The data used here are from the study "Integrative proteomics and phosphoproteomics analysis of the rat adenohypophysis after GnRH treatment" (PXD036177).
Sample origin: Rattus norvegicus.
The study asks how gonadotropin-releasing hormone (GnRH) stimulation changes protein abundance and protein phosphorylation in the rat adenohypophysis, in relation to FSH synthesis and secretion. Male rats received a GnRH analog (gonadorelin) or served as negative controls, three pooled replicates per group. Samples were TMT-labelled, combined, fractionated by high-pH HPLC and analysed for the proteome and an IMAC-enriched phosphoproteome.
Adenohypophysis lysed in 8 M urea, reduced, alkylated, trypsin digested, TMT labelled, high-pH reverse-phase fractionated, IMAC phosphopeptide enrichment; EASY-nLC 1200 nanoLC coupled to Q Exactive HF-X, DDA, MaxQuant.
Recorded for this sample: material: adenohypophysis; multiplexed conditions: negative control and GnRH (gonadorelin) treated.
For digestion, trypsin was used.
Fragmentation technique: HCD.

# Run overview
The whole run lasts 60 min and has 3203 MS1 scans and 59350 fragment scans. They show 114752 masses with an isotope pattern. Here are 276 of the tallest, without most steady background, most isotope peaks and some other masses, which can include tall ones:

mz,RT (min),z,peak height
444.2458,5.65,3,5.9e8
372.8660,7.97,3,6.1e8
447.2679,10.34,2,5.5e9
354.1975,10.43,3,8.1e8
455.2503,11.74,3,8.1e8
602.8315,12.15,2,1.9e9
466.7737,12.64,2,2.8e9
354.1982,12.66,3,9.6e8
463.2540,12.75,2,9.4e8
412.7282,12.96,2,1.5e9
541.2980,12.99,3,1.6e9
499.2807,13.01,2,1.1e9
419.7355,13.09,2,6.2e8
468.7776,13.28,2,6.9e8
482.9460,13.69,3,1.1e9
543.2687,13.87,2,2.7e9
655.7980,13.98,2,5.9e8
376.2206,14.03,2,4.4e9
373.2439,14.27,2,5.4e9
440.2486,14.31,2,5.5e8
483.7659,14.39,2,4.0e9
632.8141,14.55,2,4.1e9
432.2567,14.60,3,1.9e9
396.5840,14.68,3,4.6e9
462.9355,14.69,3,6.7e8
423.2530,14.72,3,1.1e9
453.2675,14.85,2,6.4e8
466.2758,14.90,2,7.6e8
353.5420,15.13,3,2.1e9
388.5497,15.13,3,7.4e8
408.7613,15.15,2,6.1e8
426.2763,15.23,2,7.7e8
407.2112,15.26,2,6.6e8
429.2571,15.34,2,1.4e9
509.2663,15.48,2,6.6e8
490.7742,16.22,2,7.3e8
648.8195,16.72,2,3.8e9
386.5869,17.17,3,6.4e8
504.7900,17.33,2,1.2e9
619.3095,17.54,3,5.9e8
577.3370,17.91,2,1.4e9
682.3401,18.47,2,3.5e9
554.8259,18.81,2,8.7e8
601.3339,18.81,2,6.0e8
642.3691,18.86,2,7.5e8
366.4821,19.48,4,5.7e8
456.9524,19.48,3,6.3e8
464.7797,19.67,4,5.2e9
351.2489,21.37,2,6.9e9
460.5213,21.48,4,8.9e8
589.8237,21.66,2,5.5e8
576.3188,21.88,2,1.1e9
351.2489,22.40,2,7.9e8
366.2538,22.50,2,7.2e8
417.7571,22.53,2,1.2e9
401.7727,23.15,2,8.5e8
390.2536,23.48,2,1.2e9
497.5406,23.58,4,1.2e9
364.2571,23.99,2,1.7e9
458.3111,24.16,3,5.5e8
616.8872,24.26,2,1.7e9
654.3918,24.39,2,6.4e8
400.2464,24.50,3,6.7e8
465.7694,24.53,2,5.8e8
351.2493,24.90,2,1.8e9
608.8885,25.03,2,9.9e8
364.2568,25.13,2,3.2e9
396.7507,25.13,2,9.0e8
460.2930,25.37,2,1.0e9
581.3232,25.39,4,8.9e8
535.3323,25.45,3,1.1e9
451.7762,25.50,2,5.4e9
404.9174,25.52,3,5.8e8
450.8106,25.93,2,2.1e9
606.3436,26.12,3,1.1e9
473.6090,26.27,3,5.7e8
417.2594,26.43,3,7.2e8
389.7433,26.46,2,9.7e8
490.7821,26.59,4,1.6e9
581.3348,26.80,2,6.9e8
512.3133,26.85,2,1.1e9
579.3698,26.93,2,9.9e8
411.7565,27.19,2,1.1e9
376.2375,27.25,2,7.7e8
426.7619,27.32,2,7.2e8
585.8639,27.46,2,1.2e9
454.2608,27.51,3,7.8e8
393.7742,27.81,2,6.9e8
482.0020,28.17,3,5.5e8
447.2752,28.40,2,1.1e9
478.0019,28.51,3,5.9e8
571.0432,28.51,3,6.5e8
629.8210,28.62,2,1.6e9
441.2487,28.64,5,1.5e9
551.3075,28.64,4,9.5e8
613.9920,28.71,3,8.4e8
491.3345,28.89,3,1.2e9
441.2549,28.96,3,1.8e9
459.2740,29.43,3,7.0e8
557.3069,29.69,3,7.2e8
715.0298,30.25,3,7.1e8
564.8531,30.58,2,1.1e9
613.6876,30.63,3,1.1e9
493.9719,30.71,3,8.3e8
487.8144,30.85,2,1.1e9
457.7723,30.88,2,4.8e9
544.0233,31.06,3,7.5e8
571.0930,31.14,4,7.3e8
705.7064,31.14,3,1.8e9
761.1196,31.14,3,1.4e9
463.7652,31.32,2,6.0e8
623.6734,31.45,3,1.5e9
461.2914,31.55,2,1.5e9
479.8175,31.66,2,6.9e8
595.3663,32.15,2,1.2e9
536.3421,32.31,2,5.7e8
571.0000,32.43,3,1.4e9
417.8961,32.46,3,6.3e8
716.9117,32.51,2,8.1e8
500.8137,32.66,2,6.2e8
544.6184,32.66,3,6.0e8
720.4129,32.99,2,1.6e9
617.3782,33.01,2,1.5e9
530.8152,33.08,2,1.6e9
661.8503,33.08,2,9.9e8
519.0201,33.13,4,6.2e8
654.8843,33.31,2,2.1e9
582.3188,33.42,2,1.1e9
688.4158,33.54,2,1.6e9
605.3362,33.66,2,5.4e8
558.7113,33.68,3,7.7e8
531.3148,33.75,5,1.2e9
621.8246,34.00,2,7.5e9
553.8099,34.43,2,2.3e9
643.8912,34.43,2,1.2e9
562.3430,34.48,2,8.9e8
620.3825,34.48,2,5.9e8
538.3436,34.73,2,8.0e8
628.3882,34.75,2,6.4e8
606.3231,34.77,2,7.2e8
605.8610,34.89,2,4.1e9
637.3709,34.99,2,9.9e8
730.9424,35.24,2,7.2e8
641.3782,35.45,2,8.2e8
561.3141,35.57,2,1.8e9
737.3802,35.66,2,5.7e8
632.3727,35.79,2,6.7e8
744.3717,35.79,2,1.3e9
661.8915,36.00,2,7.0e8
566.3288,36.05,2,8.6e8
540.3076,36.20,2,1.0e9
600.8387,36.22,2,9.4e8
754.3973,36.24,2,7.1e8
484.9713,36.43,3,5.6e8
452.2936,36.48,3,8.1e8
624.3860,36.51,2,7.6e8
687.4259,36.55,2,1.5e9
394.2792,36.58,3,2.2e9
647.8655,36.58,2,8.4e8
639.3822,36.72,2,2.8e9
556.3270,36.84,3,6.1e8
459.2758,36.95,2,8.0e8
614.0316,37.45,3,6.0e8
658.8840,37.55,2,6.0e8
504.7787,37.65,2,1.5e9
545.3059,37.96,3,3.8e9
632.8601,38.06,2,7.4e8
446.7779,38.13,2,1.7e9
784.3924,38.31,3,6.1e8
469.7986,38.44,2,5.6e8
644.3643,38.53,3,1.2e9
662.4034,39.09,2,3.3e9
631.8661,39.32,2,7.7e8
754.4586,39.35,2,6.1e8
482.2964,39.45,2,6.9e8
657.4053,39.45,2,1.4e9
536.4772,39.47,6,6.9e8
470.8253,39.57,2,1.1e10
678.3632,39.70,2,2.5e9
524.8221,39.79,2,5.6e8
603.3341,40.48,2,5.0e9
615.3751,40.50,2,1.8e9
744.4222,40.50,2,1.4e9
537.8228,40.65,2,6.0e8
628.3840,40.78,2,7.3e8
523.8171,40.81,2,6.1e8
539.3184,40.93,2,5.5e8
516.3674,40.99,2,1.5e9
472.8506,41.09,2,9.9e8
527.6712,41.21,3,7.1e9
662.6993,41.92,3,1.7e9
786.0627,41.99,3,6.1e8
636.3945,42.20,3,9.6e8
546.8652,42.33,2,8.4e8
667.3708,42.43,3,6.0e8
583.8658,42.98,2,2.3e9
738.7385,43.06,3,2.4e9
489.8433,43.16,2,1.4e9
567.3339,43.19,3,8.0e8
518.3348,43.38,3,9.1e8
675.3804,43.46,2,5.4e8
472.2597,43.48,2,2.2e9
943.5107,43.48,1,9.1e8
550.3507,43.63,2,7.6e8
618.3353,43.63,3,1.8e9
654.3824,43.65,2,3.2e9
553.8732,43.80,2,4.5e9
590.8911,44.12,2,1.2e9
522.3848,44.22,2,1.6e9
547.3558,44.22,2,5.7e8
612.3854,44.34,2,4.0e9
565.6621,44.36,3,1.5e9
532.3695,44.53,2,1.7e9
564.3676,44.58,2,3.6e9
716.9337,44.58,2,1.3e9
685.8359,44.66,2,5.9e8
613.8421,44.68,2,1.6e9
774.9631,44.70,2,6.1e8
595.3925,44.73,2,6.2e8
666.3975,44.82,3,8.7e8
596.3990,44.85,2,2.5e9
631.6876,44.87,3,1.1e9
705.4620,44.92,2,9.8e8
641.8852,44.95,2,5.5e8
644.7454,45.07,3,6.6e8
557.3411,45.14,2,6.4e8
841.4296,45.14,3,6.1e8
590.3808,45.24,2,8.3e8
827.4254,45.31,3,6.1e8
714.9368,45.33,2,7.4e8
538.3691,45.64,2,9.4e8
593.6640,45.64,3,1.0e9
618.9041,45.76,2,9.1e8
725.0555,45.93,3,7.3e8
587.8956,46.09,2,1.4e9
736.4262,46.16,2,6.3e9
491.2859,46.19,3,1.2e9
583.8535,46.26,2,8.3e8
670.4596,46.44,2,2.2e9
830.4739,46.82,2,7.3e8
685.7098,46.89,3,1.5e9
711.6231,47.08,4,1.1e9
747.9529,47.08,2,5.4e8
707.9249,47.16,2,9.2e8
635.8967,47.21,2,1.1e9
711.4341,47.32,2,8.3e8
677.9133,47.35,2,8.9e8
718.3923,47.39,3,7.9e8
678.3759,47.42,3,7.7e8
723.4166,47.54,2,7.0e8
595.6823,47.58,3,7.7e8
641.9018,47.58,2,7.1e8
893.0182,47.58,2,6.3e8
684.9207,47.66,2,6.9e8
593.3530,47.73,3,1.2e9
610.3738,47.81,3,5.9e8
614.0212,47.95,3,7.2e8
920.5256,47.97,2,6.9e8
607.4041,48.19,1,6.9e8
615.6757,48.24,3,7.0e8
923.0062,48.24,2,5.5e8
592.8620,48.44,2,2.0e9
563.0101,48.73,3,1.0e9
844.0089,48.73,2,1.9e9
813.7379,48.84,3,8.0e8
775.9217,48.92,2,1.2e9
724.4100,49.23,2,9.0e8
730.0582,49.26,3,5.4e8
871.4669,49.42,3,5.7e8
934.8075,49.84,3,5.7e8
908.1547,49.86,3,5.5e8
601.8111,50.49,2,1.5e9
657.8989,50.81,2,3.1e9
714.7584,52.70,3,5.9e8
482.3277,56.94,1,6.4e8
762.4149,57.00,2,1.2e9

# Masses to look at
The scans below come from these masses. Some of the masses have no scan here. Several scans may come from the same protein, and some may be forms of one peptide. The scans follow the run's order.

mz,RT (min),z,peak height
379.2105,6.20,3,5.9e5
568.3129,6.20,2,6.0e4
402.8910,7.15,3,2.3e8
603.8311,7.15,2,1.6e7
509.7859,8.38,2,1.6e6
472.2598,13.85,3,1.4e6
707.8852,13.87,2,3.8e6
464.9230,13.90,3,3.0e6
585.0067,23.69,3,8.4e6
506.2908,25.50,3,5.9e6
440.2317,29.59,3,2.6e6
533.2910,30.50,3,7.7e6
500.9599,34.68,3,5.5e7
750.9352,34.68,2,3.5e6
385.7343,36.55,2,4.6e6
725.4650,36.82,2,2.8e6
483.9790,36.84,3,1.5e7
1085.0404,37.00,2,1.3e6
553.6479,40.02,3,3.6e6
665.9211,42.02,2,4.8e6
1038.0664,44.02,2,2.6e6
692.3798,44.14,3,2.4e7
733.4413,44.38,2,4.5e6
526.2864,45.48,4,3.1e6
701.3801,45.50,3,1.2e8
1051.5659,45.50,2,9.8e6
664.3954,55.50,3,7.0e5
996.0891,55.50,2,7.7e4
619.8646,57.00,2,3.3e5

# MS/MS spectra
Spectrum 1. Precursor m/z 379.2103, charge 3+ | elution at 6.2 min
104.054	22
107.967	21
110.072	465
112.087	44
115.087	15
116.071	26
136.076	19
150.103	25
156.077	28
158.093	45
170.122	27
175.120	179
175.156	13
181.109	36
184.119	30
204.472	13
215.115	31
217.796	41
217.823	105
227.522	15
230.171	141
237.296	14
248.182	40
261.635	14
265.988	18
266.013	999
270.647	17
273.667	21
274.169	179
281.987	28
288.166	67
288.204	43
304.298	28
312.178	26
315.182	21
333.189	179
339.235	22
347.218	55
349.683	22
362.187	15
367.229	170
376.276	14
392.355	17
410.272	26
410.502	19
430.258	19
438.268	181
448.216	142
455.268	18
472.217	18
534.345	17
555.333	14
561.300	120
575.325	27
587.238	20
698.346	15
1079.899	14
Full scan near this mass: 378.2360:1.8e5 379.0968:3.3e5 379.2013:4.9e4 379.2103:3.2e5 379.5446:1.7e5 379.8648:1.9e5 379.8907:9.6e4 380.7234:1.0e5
Peak identities: y1 +R = 175.120, y3 +TG = 333.189, y4 +D = 448.216, y5 +L = 561.300, y6^2+ +H = 349.683, b1 +[+229.1629]-H = 367.229, b1^2+ = 184.119, b2 +A = 438.268, b3 +H = 575.325, b3^2+ = 288.166, y1-NH3 = 158.093, y2-NH3 = 215.115, y3-H2O = 315.182, a1 = 339.235, a2 = 410.272, imm. H = 110.072, imm. R-NH3 = 112.087, intact tag = 230.171
Call: [+229.1629]-HAHLDTGR (99%)
Source protein: Glucosidase II alpha subunit (Ganab, D3ZAN3)

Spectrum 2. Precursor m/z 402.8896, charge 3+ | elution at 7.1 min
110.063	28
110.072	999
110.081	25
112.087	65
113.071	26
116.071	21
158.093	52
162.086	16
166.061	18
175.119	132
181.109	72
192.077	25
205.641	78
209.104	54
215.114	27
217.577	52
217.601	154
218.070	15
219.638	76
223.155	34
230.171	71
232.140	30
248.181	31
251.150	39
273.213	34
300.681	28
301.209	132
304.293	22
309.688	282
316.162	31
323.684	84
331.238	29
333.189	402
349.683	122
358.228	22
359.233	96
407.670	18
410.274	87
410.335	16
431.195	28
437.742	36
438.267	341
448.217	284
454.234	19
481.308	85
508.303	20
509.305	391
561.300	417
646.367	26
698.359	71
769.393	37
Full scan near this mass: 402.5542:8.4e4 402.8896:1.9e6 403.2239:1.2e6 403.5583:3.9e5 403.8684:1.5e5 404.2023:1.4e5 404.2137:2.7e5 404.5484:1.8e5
Compared with scan 1, this peptide measures about 71.04 Da heavier. The peaks in common include that scan's y1, y3, y4, y5 and y6^2+. Moved by the same mass, divided by the ion's charge: that scan's b1 to 438.267 (b2 here), b1^2+ to 219.638 (b2^2+ here), b2 to 509.305 (b3 here), b3 to 646.367 (b4 here), b3^2+ to 323.684 (b4^2+ here).
Peak identities: y1 +R = 175.119, y2 +G = 232.140, y3 +T = 333.189, y4 +D = 448.217, y5 +L = 561.300, y6 +H = 698.359, y6^2+ = 349.683, y7 +A = 769.393, b1 +[+229.1629]-A = 301.209, b2 +H = 438.267, b2^2+ = 219.638, b3 +A = 509.305, b4 +H = 646.367, b4^2+ = 323.684, b6^2+ +LD = 437.742, y1-NH3 = 158.093, y2-NH3 = 215.114, y3-NH3 = 316.162, y4-NH3 = 431.195, a1 = 273.213, a2 = 410.274, a3 = 481.308, internal HA-CO = 181.109, internal HA = 209.104, internal HL-CO = 223.155, internal HL = 251.150, imm. H = 110.072, imm. R-NH3 = 112.087, intact tag = 230.171
Call: [+229.1629]-AHAHLDTGR (99%)
Source protein: Glucosidase II alpha subunit (Ganab, D3ZAN3)

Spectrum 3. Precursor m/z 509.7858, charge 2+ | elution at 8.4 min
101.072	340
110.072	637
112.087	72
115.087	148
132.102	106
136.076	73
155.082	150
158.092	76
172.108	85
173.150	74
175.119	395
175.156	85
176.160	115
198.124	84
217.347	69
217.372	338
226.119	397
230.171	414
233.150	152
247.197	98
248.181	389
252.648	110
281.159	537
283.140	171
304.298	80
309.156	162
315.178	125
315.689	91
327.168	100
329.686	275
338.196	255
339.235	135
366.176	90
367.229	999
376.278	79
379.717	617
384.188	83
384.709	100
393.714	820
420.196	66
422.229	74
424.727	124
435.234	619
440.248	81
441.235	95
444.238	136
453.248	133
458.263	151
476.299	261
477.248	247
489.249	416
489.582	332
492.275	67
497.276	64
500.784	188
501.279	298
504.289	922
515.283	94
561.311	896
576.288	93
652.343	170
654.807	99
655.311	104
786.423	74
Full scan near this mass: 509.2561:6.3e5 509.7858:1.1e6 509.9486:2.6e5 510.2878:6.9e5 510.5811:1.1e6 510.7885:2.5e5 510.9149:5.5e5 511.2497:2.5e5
Peak identities: y1 +L = 132.102, y2 +T = 233.150, y4 +PQ = 458.263, y5 +G = 515.283, y6 +H = 652.343, b1 +[+229.1629]-H = 367.229, b2 +H = 504.289, b3 +G = 561.311, b4^2+ +P = 329.686, b5 +Q = 786.423, b5^2+ = 393.714, b6^2+ +T = 444.238, y4-H2O = 440.248, y4-NH3 = 441.235, y5-H2O = 497.276, b5-H2O^2+ = 384.709, b6-H2O^2+ = 435.234, a1 = 339.235, a2 = 476.299, parent-H2O^2+ = 500.784, internal GP = 155.082, internal PQ-CO = 198.124, internal PQ = 226.119, internal GPQ = 283.140, internal PQT-H2O = 309.156, internal PQT = 327.168, internal GPQT = 384.188, imm. Q = 101.072, imm. H = 110.072, intact tag = 230.171
Call: [+229.1629]-HHGPQTL (98%)
Source protein: Glucosidase II alpha subunit (Ganab, D3ZAN3)

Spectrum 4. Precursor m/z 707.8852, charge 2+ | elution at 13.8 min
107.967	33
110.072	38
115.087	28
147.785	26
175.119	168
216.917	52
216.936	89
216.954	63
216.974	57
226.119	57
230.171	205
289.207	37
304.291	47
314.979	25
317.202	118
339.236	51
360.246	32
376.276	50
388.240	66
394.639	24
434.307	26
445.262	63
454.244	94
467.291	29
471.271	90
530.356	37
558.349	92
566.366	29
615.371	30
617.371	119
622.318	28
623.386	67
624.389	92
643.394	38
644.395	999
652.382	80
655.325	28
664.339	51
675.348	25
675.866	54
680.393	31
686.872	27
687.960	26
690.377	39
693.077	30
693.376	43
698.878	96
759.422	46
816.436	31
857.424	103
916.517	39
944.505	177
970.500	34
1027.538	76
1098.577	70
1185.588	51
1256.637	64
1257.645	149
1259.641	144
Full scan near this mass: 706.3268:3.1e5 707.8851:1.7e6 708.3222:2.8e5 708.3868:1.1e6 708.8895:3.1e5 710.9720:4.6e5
Peak identities: y1 +R = 175.119, y4 +PQA = 471.271, y9 = 857.424, y10 +L = 970.500, y11 +G = 1027.538, y12 +A = 1098.577, b1 +[+229.1629]-S = 317.202, b2 +A = 388.240, b3 +G = 445.262, b4 +L = 558.349, b5 +G = 615.371, b7 +GS = 759.422, b8 +G = 816.436, b9 +Q = 944.505, y4-NH3 = 454.244, a1 = 289.207, a2 = 360.246, a4 = 530.356, parent-H2O^2+ = 698.878, intact tag = 230.171
Call: [+229.1629]-SAGLGGSGQPQAR (99%)
Source protein: Coiled-coil domain containing 137 (Ccdc137, A0A8I5Y5F8)

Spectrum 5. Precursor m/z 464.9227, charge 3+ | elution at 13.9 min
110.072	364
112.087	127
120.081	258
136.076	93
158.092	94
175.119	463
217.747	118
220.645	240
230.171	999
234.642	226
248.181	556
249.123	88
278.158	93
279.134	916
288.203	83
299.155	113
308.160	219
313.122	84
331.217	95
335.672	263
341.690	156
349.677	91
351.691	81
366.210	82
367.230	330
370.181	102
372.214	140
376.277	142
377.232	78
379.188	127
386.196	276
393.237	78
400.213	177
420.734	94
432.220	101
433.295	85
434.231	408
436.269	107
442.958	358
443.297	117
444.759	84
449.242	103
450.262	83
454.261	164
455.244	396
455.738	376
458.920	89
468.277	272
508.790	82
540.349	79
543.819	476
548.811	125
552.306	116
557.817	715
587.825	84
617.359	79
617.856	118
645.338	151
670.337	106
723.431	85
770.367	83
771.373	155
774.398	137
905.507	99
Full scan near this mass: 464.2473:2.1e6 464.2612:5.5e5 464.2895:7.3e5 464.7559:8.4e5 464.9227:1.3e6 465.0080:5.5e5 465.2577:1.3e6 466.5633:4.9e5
Peak identities: y2 +PY = 279.134, y4 +SK[+229.1629] = 723.431, b1 +[+229.1629]-T = 331.217, b2 +H = 468.277, b2^2+ = 234.642, b3^2+ +S = 278.158, b4 +D = 670.337, b4^2+ = 335.672, b5^2+ +S = 379.188, b6^2+ +K[+229.1629] = 557.817, b2-H2O = 450.262, b5-H2O^2+ = 370.181, b6-H2O^2+ = 548.811, parent-H2O^3+ = 458.920, imm. H = 110.072, imm. Y = 136.076, intact tag = 230.171
Call: [+229.1629]-THSDSK[+229.1629]PY (95%)
Source protein: Glucosidase II alpha subunit (Ganab, D3ZAN3)

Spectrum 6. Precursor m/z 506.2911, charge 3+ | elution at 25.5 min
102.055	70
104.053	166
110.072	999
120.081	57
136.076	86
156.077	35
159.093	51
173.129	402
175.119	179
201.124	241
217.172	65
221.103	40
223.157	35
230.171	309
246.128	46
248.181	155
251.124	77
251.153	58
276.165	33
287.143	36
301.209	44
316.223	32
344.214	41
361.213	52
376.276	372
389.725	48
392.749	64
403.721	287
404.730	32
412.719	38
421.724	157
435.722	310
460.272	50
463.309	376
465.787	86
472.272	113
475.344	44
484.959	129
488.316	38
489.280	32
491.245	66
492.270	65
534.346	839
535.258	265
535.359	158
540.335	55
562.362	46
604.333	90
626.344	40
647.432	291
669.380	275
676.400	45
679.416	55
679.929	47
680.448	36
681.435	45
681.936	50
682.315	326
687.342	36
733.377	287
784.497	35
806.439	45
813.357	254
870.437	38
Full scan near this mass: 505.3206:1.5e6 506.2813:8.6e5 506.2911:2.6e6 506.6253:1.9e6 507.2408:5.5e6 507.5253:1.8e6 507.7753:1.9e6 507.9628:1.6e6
Peak identities: y1 +K[+229.1629] = 376.276, y2 +S = 463.309, y3 +A = 534.346, y4 +L = 647.432, y5 +H = 784.497, y5^2+ = 392.749, b1 +[+229.1629]-N = 344.214, b2 +M[+15.9949] = 491.245, b3 +L = 604.333, b4 +E = 733.377, b5 +H = 870.437, b5^2+ = 435.722, b3-CH4SO = 540.335, b4-CH4SO = 669.380, b5-CH4SO = 806.439, a1 = 316.223, parent-CH4SO^3+ = 484.959, internal HL-CO = 223.157, internal HL = 251.153, imm. E = 102.055, imm. M = 104.053, imm. H = 110.072, intact tag = 230.171
Call: [+229.1629]-NM[+15.9949]LEHLASK[+229.1629] (99%)
Source protein: Glucosidase II alpha subunit (Ganab, D3ZAN3)

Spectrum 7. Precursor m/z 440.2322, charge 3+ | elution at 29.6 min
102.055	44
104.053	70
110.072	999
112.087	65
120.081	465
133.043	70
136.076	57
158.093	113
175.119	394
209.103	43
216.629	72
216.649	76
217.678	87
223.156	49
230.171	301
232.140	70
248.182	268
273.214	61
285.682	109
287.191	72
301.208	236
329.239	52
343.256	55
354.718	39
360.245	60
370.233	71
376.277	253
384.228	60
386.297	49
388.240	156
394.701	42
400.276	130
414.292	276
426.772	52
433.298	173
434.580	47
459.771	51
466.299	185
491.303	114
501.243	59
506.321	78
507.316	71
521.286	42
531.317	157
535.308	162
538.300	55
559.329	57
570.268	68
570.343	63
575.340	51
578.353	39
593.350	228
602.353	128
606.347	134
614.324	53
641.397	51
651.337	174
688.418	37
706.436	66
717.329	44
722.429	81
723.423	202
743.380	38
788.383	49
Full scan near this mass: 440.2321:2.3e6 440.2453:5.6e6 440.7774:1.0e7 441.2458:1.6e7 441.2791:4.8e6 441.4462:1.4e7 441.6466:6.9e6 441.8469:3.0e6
Peak identities: y1 +R = 175.119, y4 +EHQ[+0.9840] = 570.268, y5 +F = 717.329, b1 +[+229.1629]-G = 287.191, b2 +L = 400.276, b3 +M = 531.317, b4 +A = 602.353, y1-NH3 = 158.093, imm. E = 102.055, imm. M = 104.053, imm. H = 110.072, imm. R-NH3 = 112.087, imm. F = 120.081, intact tag = 230.171
Call: [+229.1629]-GLMAFEHQ[+0.9840]R (98%)
Source protein: Glucosidase II alpha subunit (Ganab, D3ZAN3)

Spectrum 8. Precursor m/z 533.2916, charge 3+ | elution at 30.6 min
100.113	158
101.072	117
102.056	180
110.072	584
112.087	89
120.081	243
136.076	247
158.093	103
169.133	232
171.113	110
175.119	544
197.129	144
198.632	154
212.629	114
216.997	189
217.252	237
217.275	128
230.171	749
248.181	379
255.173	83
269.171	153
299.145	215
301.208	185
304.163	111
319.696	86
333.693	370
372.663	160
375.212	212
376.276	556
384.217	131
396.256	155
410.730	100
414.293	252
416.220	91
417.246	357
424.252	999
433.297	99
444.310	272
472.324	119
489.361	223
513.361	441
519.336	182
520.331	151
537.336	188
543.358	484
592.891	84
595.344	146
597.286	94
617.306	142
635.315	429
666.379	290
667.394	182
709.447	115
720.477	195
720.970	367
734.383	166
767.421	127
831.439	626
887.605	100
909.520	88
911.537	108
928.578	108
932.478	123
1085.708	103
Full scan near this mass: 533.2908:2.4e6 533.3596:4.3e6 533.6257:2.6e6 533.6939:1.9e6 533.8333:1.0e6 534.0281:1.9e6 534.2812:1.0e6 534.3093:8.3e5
Peak identities: y1 +R = 175.119, y2 +E = 304.163, y3 +I = 417.246, y4 +W[+31.9898] = 635.315, y5 +V = 734.383, y6 +P = 831.439, y6^2+ = 416.220, y7 +T = 932.478, b2 +[+229.1629]-GH = 424.252, b2^2+ = 212.629, b3 +L = 537.336, b3^2+ = 269.171, b4 +E = 666.379, b4^2+ = 333.693, b5 +T = 767.421, b5^2+ = 384.217, y1-NH3 = 158.093, y4-H2O = 617.306, b5-H2O^2+ = 375.212, a2 = 396.256, internal PV-CO = 169.133, internal PV = 197.129, imm. E = 102.056, imm. H = 110.072, imm. R-NH3 = 112.087, intact tag = 230.171
Call: [+229.1629]-GHLETPVW[+31.9898]IER (90%)
Source protein: Glucosidase II alpha subunit (Ganab, D3ZAN3)

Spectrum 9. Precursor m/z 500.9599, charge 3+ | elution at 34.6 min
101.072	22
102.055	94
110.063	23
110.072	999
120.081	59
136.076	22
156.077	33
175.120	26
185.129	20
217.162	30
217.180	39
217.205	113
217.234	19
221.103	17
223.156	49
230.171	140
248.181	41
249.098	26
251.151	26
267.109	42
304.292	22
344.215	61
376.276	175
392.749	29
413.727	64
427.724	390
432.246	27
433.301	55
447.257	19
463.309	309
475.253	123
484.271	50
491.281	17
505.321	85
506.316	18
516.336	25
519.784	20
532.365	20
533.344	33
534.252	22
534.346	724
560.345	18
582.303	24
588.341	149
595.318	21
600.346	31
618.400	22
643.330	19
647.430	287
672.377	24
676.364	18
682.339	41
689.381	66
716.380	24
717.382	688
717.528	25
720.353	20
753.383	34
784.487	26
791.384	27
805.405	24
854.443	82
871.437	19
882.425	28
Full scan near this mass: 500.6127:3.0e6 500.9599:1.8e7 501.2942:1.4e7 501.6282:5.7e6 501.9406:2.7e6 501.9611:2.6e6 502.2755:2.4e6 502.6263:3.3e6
Against scan 6, the neutral mass is about 15.99 Da lighter. Shared peaks include that scan's b1, y1, y2, y3, y4, y5 and y5^2+. Shifted by that mass, divided by the ion's charge: scan 6's b2 to 475.253, b3 to 588.341, b4 to 717.382, b5 to 854.443, b5^2+ to 427.724.
Peak identities: y1 +K[+229.1629] = 376.276, y2 +S = 463.309, y3 +A = 534.346, y4 +L = 647.430, y5 +H = 784.487, y5^2+ = 392.749, b1 +[+229.1629]-N = 344.215, b2 +M = 475.253, b3 +L = 588.341, b4 +E = 717.382, b5 +H = 854.443, b5^2+ = 427.724, b6^2+ +L = 484.271, b7^2+ +A = 519.784, y2-H2O^2+ = 223.156, y3-H2O = 516.336, a2 = 447.257, a3 = 560.345, internal LA = 185.129, internal EH-H2O = 249.098, internal HL = 251.151, internal EH = 267.109, imm. E = 102.055, imm. H = 110.072, intact tag = 230.171
Call: [+229.1629]-NMLEHLASK[+229.1629] (99%)
Source protein: Glucosidase II alpha subunit (Ganab, D3ZAN3)

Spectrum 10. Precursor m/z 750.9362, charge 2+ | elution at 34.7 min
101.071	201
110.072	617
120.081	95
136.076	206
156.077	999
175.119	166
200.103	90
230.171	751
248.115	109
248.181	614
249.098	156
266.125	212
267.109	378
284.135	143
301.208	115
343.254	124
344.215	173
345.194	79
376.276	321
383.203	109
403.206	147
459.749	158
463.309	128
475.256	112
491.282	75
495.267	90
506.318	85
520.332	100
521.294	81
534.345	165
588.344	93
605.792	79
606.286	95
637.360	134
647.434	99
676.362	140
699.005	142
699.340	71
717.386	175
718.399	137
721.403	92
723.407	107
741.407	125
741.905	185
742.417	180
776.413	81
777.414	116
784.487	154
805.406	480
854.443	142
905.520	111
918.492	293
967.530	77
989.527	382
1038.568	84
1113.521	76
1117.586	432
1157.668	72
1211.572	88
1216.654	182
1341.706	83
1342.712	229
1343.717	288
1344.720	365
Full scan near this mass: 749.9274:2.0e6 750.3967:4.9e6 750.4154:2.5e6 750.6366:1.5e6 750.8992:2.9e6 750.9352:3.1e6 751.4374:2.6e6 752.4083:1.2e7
The same neutral mass as scan 9, at another charge and at about the same time. The peaks in common include scan 9's b3, b4, b5, y1, y2, y3, y4 and y5.
Peak identities: y1 +K[+229.1629] = 376.276, y2 +S = 463.309, y3 +A = 534.345, y4 +L = 647.434, y5 +H = 784.487, y8 +MLE = 1157.668, b1 +[+229.1629]-N = 344.215, b2 +M = 475.256, b3 +L = 588.344, b4 +E = 717.386, b5 +H = 854.443, b6 +L = 967.530, b7 +A = 1038.568, parent-NH3^2+ = 742.417, imm. H = 110.072, intact tag = 230.171
Call: [+229.1629]-NMLEHLASK[+229.1629] (99%)
Source protein: Glucosidase II alpha subunit (Ganab, D3ZAN3)

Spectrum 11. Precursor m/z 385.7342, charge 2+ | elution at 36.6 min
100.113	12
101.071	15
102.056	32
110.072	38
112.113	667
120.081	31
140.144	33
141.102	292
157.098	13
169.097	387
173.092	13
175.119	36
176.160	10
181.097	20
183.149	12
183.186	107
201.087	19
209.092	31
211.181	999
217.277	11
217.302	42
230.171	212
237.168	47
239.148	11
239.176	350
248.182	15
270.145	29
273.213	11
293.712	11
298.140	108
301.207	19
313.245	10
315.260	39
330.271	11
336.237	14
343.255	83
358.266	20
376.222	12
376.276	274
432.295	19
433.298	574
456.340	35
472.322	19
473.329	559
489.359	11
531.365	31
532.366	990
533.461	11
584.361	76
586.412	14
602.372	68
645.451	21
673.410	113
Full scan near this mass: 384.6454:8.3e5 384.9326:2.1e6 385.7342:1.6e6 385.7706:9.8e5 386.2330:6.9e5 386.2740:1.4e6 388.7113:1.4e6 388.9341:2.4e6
Peak identities: nothing assigned
Call: none found

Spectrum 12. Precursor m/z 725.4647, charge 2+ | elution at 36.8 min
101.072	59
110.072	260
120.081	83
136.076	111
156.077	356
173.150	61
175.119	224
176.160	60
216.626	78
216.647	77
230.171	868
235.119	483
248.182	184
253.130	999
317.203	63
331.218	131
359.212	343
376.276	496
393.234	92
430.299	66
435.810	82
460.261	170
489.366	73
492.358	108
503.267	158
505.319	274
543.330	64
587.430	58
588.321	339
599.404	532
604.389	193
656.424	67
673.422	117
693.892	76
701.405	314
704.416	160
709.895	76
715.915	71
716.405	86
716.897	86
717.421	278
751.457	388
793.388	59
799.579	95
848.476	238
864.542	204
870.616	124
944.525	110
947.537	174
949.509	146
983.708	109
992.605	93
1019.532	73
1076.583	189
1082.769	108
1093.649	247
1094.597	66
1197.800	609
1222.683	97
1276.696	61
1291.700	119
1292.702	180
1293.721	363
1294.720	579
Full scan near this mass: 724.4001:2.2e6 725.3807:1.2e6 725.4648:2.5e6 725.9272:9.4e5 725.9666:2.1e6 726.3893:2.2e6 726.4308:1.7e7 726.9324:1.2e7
Peak identities: y1 +H = 156.077, y2 +P = 253.130, b1 +[+229.1629]-K[+229.1629] = 587.430, b3 +LV = 799.579, b4 +A = 870.616, b4^2+ = 435.810, b5 +I = 983.708, b5^2+ = 492.358, b6 +V = 1082.769, b7 +D = 1197.800, b7^2+ = 599.404, y2-H2O = 235.119, imm. H = 110.072, intact tag = 230.171
Call: [+229.1629]-K[+229.1629]LVAIVDPH (99%)
Source protein: Glucosidase II alpha subunit (Ganab, D3ZAN3)

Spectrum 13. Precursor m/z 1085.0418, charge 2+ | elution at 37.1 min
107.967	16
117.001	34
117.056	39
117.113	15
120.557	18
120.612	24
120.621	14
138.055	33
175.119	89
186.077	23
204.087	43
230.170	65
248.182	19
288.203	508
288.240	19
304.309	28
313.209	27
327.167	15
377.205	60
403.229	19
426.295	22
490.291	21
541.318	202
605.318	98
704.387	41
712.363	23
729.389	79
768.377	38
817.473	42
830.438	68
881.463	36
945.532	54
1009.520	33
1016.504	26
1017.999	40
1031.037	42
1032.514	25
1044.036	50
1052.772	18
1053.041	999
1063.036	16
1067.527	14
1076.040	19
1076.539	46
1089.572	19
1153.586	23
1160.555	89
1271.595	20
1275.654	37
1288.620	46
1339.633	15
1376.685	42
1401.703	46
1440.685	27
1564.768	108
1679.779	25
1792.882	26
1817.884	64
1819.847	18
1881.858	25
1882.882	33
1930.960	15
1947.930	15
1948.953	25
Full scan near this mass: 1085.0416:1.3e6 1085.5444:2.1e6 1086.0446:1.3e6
Peak identities: y1 +R = 175.119, y2 +I = 288.203, y3 +D = 403.229, y6 +PQT = 729.389, y7 +T = 830.438, y9 +GE = 1016.504, y11 +GS = 1160.555, y12 +Q = 1288.620, y13 +L = 1401.703, y14 +Y = 1564.768, y15 +D = 1679.779, y16 +L = 1792.882, b1 +[+229.1629]-M[+15.9949] = 377.205, b2 +L = 490.291, b3 +D = 605.318, b4 +Y = 768.377, b5 +L = 881.463, b6 +Q = 1009.520, b8 +GS = 1153.586, b10 +GE = 1339.633, b11 +T = 1440.685, b15 = 1881.858, y6-NH3 = 712.363, y12-NH3 = 1271.595, b2-CH4SO = 426.295, b3-CH4SO = 541.318, b8-CH4SO = 1089.572, b11-CH4SO = 1376.685, b15-CH4SO = 1817.884, b16-CH4SO = 1930.960, parent-CH4SO^2+ = 1053.041, parent-H2O^2+ = 1076.040, parent-NH3^2+ = 1076.539, internal TPQ = 327.167, intact tag = 230.170
Call: [+229.1629]-M[+15.9949]LDYLQGSGETPQTDIR (99%)
Source protein: Glucosidase II alpha subunit (Ganab, D3ZAN3)

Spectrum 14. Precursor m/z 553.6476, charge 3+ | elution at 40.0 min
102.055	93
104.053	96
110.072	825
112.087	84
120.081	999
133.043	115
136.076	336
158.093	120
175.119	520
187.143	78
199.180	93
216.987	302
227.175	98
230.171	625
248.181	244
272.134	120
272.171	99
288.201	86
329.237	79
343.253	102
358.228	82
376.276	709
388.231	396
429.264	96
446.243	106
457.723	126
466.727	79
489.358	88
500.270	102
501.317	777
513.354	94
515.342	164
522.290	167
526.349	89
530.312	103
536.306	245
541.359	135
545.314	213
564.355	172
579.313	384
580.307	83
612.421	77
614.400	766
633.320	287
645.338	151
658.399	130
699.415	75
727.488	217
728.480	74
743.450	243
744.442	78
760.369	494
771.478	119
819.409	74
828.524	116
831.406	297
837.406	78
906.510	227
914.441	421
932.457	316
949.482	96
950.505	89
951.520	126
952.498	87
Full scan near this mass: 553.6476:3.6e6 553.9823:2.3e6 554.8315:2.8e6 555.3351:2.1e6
Peak identities: y1 +R = 175.119, y3 +VN = 388.231, y4 +I = 501.317, y5 +L = 614.400, y6 +L = 727.488, y7 +T = 828.524, b1 +[+229.1629]-Q = 358.228, b2 +A = 429.264, b3 +T = 530.312, b4 +D = 645.338, b5 +D = 760.369, b6 +A = 831.406, b7 +T = 932.457, y1-NH3 = 158.093, y2-NH3 = 272.134, b7-H2O = 914.441, imm. R-NH3 = 112.087, intact tag = 230.171
Call: [+229.1629]-QATDDATLLIVNR (99%)
Source protein: E3 ubiquitin-protein ligase BRE1B (Rnf40, Q8CJB9)

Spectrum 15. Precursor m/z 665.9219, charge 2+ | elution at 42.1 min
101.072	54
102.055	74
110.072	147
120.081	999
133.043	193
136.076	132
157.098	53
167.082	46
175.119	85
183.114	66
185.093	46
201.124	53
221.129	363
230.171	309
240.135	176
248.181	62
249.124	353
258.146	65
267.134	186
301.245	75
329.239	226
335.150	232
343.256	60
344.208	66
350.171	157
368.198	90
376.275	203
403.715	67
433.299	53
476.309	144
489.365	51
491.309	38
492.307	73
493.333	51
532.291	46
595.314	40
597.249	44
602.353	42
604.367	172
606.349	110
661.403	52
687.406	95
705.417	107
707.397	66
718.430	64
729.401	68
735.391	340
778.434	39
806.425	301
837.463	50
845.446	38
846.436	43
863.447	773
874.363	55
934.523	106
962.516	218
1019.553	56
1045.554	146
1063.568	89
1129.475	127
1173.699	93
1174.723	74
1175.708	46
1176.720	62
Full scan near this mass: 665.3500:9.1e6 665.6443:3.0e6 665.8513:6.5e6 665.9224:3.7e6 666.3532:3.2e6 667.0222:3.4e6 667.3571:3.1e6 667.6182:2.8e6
Peak identities: y1 +K[+229.1629] = 376.275, y2 +I = 489.365, b1 +[+229.1629]-L = 343.256, b4 +QEE = 729.401, imm. Q = 101.072, imm. E = 102.055, intact tag = 230.171
Call: [+229.1629]-LQEEIIK[+229.1629] (30%); alternatively [+229.1629]-LEQELLK[+229.1629] (25%); alternatively [+229.1629]-VVEDGILK[+229.1629] (10%); alternatively anything else (35%)
Source protein: FACT complex subunit (Supt16h, D4A4J0), if the peptide is right

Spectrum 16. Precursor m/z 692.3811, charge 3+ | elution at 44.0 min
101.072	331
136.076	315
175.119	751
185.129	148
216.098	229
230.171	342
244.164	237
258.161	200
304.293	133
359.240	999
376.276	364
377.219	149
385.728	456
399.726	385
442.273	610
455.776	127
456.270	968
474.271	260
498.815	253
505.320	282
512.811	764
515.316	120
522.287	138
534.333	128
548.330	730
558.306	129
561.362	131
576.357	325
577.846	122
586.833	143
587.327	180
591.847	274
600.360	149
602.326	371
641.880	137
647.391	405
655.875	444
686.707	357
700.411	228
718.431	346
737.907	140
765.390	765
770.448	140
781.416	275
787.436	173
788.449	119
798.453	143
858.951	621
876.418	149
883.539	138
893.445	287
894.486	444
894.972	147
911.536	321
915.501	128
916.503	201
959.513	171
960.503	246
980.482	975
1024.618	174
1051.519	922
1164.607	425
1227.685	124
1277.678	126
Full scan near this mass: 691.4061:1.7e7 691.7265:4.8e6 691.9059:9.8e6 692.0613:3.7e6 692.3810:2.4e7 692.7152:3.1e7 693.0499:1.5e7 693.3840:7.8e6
Peak identities: y1 +R = 175.119, y3 +AI = 359.240, y4 +D = 474.271, y5 +Q = 602.326, y6 +Y = 765.390, y7 +Q = 893.445, y8 +S = 980.482, y9 +A = 1051.519, y10 +L = 1164.607, y11 +L = 1277.678, b2 +[+229.1629]-RE = 515.316, b2^2+ = 258.161, b4 +PW = 798.453, b4^2+ = 399.726, b5 +L = 911.536, b5^2+ = 456.270, b6 +L = 1024.618, b6^2+ = 512.811, b7^2+ +A = 548.330, b8^2+ +S = 591.847, b9^2+ +Q = 655.875, b12^2+ +YQD = 858.951, y7-NH3 = 876.418, b4-NH3 = 781.416, a4 = 770.448, a5 = 883.539, parent-NH3^3+ = 686.707, internal LA = 185.129, internal SQ = 216.098, imm. Q = 101.072, imm. Y = 136.076, intact tag = 230.171
Call: [+229.1629]-REPWLLASQYQDAIR (99%)
Source protein: Glucosidase II alpha subunit (Ganab, D3ZAN3)
Apparently also in the isolation window: [+229.1629]-IEDLSQQAQLAAAEK[+229.1629] [z=3] - y1 = 376.276, y2 = 505.320, y3 = 576.357, b3 = 587.327, y4 = 647.391, b4 = 700.411, y5 = 718.431, b5 = 787.436, b6 = 915.501

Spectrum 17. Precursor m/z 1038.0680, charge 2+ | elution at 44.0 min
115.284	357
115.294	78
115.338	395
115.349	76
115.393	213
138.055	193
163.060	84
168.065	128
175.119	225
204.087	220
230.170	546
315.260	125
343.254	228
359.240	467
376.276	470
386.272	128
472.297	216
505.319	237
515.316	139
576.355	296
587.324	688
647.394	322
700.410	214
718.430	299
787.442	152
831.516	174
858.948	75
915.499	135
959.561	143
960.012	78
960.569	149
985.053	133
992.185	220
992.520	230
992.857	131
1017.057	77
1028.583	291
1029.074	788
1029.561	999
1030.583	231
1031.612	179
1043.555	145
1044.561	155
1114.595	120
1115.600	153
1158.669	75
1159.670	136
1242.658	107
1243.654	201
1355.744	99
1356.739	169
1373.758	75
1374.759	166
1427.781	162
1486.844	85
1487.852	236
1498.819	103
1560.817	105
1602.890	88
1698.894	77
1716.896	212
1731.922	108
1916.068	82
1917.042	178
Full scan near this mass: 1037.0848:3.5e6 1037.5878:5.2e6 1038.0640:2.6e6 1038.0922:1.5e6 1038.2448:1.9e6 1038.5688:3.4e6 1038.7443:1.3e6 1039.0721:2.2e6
Same neutral mass as scan 16, at another charge and at about the same time. The peaks in common include that scan's b2, b12^2+, y1 and y3.
Peak identities: y1 +R = 175.119, y3 +AI = 359.240, y13 = 1560.817, b1 +[+229.1629]-R = 386.272, b2 +E = 515.316, b12 = 1716.896, b12^2+ = 858.948, b12-H2O = 1698.894, parent-NH3^2+ = 1029.561, intact tag = 230.170
Call: [+229.1629]-REPWLLASQYQDAIR (90%)
Source protein: Glucosidase II alpha subunit (Ganab, D3ZAN3)
Apparently also in the isolation window: [+229.1629]-IEDLSQQAQLAAAEK[+229.1629] [z=2] - y1 = 376.276, b2 = 472.297, y2 = 505.319, y3 = 576.355, b3 = 587.324, y4 = 647.394, b4 = 700.410, y5 = 718.430, b5 = 787.442, y6 = 831.516, b6 = 915.499, b7 = 1043.555, b8 = 1114.595, y9 = 1158.669, b9 = 1242.658, b10 = 1355.744, y11 = 1373.758, y12 = 1486.844

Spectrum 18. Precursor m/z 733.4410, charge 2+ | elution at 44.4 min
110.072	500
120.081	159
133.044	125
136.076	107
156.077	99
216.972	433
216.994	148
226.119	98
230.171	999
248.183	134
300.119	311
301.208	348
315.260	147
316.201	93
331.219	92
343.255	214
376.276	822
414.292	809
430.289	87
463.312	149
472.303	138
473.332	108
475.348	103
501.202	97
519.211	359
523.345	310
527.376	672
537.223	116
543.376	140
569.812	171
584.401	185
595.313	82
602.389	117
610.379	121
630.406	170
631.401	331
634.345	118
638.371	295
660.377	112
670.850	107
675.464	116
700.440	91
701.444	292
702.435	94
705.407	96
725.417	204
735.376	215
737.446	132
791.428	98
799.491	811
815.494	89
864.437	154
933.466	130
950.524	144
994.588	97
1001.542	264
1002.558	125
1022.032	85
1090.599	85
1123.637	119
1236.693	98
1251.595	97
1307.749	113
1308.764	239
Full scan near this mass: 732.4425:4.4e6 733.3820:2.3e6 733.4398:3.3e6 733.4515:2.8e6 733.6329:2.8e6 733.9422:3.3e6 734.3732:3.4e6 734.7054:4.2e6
Peak identities: y1 +K[+229.1629] = 376.276, y2 +V = 475.348, y4 +SL = 675.464, y7 +STM = 994.588, y8 +E = 1123.637, b1 +[+229.1629]-L = 343.255, b2 +E = 472.303, b4 +ST = 660.377, b5 +M = 791.428, b8 +SLV = 1090.599, a1 = 315.260, intact tag = 230.171
Call: [+229.1629]-LESTMSLVK[+229.1629] (90%)
Source protein: Inositol 1,4,5-trisphosphate-gated calcium channel ITPR2 (Itpr2, P29995)
Apparently also in the isolation window: [+229.1629]-EFGATEC[+57.0215]INPQDFSK[+229.1629] [z=3] - y2 = 463.312, y3 = 610.379, b4 = 634.345, b6 = 864.437, y6 = 950.524, b9 = 1251.595

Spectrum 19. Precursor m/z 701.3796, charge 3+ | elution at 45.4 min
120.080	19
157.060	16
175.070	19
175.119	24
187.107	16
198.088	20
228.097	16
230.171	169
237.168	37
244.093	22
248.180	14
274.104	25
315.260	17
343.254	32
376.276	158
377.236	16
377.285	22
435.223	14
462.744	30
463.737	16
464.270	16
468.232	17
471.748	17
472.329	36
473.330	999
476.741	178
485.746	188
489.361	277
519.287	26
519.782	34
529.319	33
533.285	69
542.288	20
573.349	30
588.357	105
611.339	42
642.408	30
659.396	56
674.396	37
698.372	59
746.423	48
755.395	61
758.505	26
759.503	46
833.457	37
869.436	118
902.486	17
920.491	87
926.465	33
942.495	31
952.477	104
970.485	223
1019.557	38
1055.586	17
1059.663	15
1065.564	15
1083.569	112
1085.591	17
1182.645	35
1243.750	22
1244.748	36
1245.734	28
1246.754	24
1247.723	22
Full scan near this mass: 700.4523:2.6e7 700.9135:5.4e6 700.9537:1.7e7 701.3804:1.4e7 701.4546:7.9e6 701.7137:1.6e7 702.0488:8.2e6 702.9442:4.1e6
Peak identities: y1 +K[+229.1629] = 376.276, y2 +P = 473.330, y2^2+ = 237.168, y3 +D = 588.357, y4 +A = 659.396, y5 +S = 746.423, y6 +S = 833.457, y7 +S = 920.491, y8 +V = 1019.557, b1 +[+229.1629]-F = 377.236, b2 +S = 464.270, b3 +F = 611.339, b4 +S = 698.372, b5 +G = 755.395, b6 +N = 869.436, b7 +T = 970.485, b8 +L = 1083.569, b9 +V = 1182.645, y7-H2O = 902.486, b7-H2O = 952.477, b8-H2O = 1065.564, a7 = 942.495, internal SS-H2O = 157.060, internal SS = 175.070, internal VS = 187.107, internal SAD = 274.104, imm. F = 120.080, intact tag = 230.171
Call: [+229.1629]-FSFSGNTLVSSSADPK[+229.1629] (99%)
Source protein: Glucosidase II alpha subunit (Ganab, D3ZAN3)

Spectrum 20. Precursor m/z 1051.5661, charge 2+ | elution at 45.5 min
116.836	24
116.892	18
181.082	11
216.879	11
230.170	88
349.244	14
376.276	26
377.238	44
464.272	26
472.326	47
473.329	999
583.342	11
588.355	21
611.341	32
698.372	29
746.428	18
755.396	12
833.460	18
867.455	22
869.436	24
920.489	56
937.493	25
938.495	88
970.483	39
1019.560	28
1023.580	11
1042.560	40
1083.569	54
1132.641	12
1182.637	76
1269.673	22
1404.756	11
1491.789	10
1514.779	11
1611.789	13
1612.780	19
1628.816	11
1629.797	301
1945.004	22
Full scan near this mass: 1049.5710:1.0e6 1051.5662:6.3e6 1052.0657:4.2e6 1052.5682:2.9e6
Same neutral mass as scan 19, at another charge and at about the same time. Recurring here: that scan's b9, y1, y2, y3, y5, y6, y7 and y8.
Peak identities: y1 +K[+229.1629] = 376.276, y2 +P = 473.329, y3 +D = 588.355, y5 +SA = 746.428, y6 +S = 833.460, y7 +S = 920.489, y8 +V = 1019.560, y9 +L = 1132.641, y12 +GNT = 1404.756, y13 +S = 1491.789, b1 +[+229.1629]-F = 377.238, b2 +S = 464.272, b3 +F = 611.341, b4 +S = 698.372, b5 +G = 755.396, b6 +N = 869.436, b7 +T = 970.483, b8 +L = 1083.569, b9 +V = 1182.637, b10 +S = 1269.673, b13 +SSA = 1514.779, b14 +D = 1629.797, b14-H2O = 1611.789, b14-NH3 = 1612.780, a1 = 349.244, a3 = 583.342, parent-H2O^2+ = 1042.560, intact tag = 230.170
Call: [+229.1629]-FSFSGNTLVSSSADPK[+229.1629] (99%)
Source protein: Glucosidase II alpha subunit (Ganab, D3ZAN3)

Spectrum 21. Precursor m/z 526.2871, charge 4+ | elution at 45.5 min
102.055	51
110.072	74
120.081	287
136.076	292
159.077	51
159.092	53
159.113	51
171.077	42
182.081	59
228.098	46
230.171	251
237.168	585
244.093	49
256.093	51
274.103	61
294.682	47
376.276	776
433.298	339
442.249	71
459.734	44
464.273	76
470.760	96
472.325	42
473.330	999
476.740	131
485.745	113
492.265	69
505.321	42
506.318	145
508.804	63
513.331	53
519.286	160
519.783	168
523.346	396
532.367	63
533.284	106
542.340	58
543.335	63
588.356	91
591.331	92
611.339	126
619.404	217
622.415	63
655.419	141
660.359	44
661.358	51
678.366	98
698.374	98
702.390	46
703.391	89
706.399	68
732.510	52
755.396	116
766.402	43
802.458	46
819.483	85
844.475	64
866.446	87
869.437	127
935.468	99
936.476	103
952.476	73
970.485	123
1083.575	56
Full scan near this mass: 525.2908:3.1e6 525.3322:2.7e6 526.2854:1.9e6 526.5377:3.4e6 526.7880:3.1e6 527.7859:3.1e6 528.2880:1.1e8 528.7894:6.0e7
The same neutral mass as scan 20, in a different charge state and at about the same time. The peaks in common include scan 20's b4, b5, b6, b7, b8, y1, y2 and y3.
Peak identities: y1 +K[+229.1629] = 376.276, y2 +P = 473.330, y2^2+ = 237.168, y3 +D = 588.356, y3^2+ = 294.682, b2 +[+229.1629]-FS = 464.273, b3 +F = 611.339, b4 +S = 698.374, b5 +G = 755.396, b6 +N = 869.437, b7 +T = 970.485, b8 +L = 1083.575, b7-H2O = 952.476, internal SA = 159.077, internal SAD-H2O = 256.093, internal SAD = 274.103, imm. F = 120.081, intact tag = 230.171
Call: [+229.1629]-FSFSGNTLVSSSADPK[+229.1629] (99%)
Source protein: Glucosidase II alpha subunit (Ganab, D3ZAN3)

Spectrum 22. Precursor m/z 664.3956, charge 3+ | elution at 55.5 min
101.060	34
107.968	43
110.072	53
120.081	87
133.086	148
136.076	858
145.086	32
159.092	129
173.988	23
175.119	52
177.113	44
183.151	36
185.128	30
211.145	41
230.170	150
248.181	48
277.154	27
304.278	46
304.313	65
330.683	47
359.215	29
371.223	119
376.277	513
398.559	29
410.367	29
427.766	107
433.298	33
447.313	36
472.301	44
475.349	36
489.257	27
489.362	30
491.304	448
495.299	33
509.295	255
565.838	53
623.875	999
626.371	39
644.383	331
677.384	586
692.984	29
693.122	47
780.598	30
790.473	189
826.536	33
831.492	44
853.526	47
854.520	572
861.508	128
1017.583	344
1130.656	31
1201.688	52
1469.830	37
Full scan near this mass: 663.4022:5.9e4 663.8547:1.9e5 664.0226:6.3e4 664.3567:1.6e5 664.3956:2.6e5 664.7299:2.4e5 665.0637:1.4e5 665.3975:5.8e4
Peak identities: y1 +K[+229.1629] = 376.277, y2 +D = 491.304, y3 +W = 677.384, y4 +L = 790.473, y5 +A = 861.508, b1 +[+229.1629]-E = 359.215, b2 +I = 472.301, b4 +TA = 644.383, b6 +PL = 854.520, b7 +Y = 1017.583, b8 +L = 1130.656, y3-NH3^2+ = 330.683, b4-H2O = 626.371, internal PL-CO = 183.151, internal LA = 185.128, internal PL = 211.145, internal LY = 277.154, imm. Y = 136.076, imm. W = 159.092, intact tag = 230.170
Call: [+229.1629]-EITAPLYLALWDK[+229.1629] (99%)
Source protein: Renalase (Rnls, Q5U2W9)

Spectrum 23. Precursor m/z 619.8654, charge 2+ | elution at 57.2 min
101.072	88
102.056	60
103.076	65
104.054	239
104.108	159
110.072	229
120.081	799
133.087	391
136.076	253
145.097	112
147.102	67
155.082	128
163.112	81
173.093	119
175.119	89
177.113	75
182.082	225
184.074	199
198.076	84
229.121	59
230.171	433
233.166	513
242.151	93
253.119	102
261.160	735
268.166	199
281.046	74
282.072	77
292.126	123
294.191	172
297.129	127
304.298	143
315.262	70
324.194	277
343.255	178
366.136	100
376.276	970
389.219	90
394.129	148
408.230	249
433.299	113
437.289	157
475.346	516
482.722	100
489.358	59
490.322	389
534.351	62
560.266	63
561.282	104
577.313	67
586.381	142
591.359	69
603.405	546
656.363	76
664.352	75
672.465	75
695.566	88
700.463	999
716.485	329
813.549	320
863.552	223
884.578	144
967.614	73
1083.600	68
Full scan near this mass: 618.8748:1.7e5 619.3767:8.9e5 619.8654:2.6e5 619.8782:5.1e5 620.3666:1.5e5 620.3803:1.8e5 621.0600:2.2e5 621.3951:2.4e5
Peak identities: nothing assigned
Call: no peptide assigned

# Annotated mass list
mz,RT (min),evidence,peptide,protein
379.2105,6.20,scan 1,[+229.1629]-HAHLDTGR,Ganab
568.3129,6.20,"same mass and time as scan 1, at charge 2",[+229.1629]-HAHLDTGR,Ganab
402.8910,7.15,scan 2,[+229.1629]-AHAHLDTGR,Ganab
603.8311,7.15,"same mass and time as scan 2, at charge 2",[+229.1629]-AHAHLDTGR,Ganab
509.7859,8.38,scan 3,[+229.1629]-HHGPQTL,Ganab
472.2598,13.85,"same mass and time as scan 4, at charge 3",[+229.1629]-SAGLGGSGQPQAR,Ccdc137
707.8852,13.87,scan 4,[+229.1629]-SAGLGGSGQPQAR,Ccdc137
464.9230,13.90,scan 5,[+229.1629]-THSDSK[+229.1629]PY,Ganab
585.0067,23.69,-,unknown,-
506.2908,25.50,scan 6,[+229.1629]-NM[+15.9949]LEHLASK[+229.1629],Ganab
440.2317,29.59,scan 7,[+229.1629]-GLMAFEHQ[+0.9840]R,Ganab
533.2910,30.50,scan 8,[+229.1629]-GHLETPVW[+31.9898]IER,Ganab
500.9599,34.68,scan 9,[+229.1629]-NMLEHLASK[+229.1629],Ganab
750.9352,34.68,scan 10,[+229.1629]-NMLEHLASK[+229.1629],Ganab
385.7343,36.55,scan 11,unknown,-
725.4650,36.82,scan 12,[+229.1629]-K[+229.1629]LVAIVDPH,Ganab
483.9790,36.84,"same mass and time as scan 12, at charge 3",[+229.1629]-K[+229.1629]LVAIVDPH,Ganab
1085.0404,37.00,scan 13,[+229.1629]-M[+15.9949]LDYLQGSGETPQTDIR,Ganab
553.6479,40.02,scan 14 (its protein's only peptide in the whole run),[+229.1629]-QATDDATLLIVNR,Rnf40 (rests on one peptide)
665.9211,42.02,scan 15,[+229.1629]-LQEEIIK[+229.1629] (only a guess),"Supt16h, if the peptide is right"
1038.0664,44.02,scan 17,[+229.1629]-REPWLLASQYQDAIR,Ganab
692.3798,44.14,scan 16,[+229.1629]-REPWLLASQYQDAIR,Ganab
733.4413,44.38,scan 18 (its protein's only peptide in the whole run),[+229.1629]-LESTMSLVK[+229.1629],Itpr2 (rests on one peptide)
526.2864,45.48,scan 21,[+229.1629]-FSFSGNTLVSSSADPK[+229.1629],Ganab
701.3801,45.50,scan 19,[+229.1629]-FSFSGNTLVSSSADPK[+229.1629],Ganab
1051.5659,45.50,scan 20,[+229.1629]-FSFSGNTLVSSSADPK[+229.1629],Ganab
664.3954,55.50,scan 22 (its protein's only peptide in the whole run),[+229.1629]-EITAPLYLALWDK[+229.1629],Rnls (rests on one peptide)
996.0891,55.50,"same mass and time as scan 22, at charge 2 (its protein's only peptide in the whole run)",[+229.1629]-EITAPLYLALWDK[+229.1629],Rnls (rests on one peptide)
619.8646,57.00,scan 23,unknown,-

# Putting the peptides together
- Scans 1, 2, 3, 5, 6, 7, 8, 9, 10, 12, 13, 16, 17, 19, 20 and 21: 11 peptides of Glucosidase II alpha subunit (Ganab, D3ZAN3). These scans cover residues 174-182, 254-261, 360-376, 473-481, 484-492, 697-720, 807-813 and 887-913 of its 966 residues.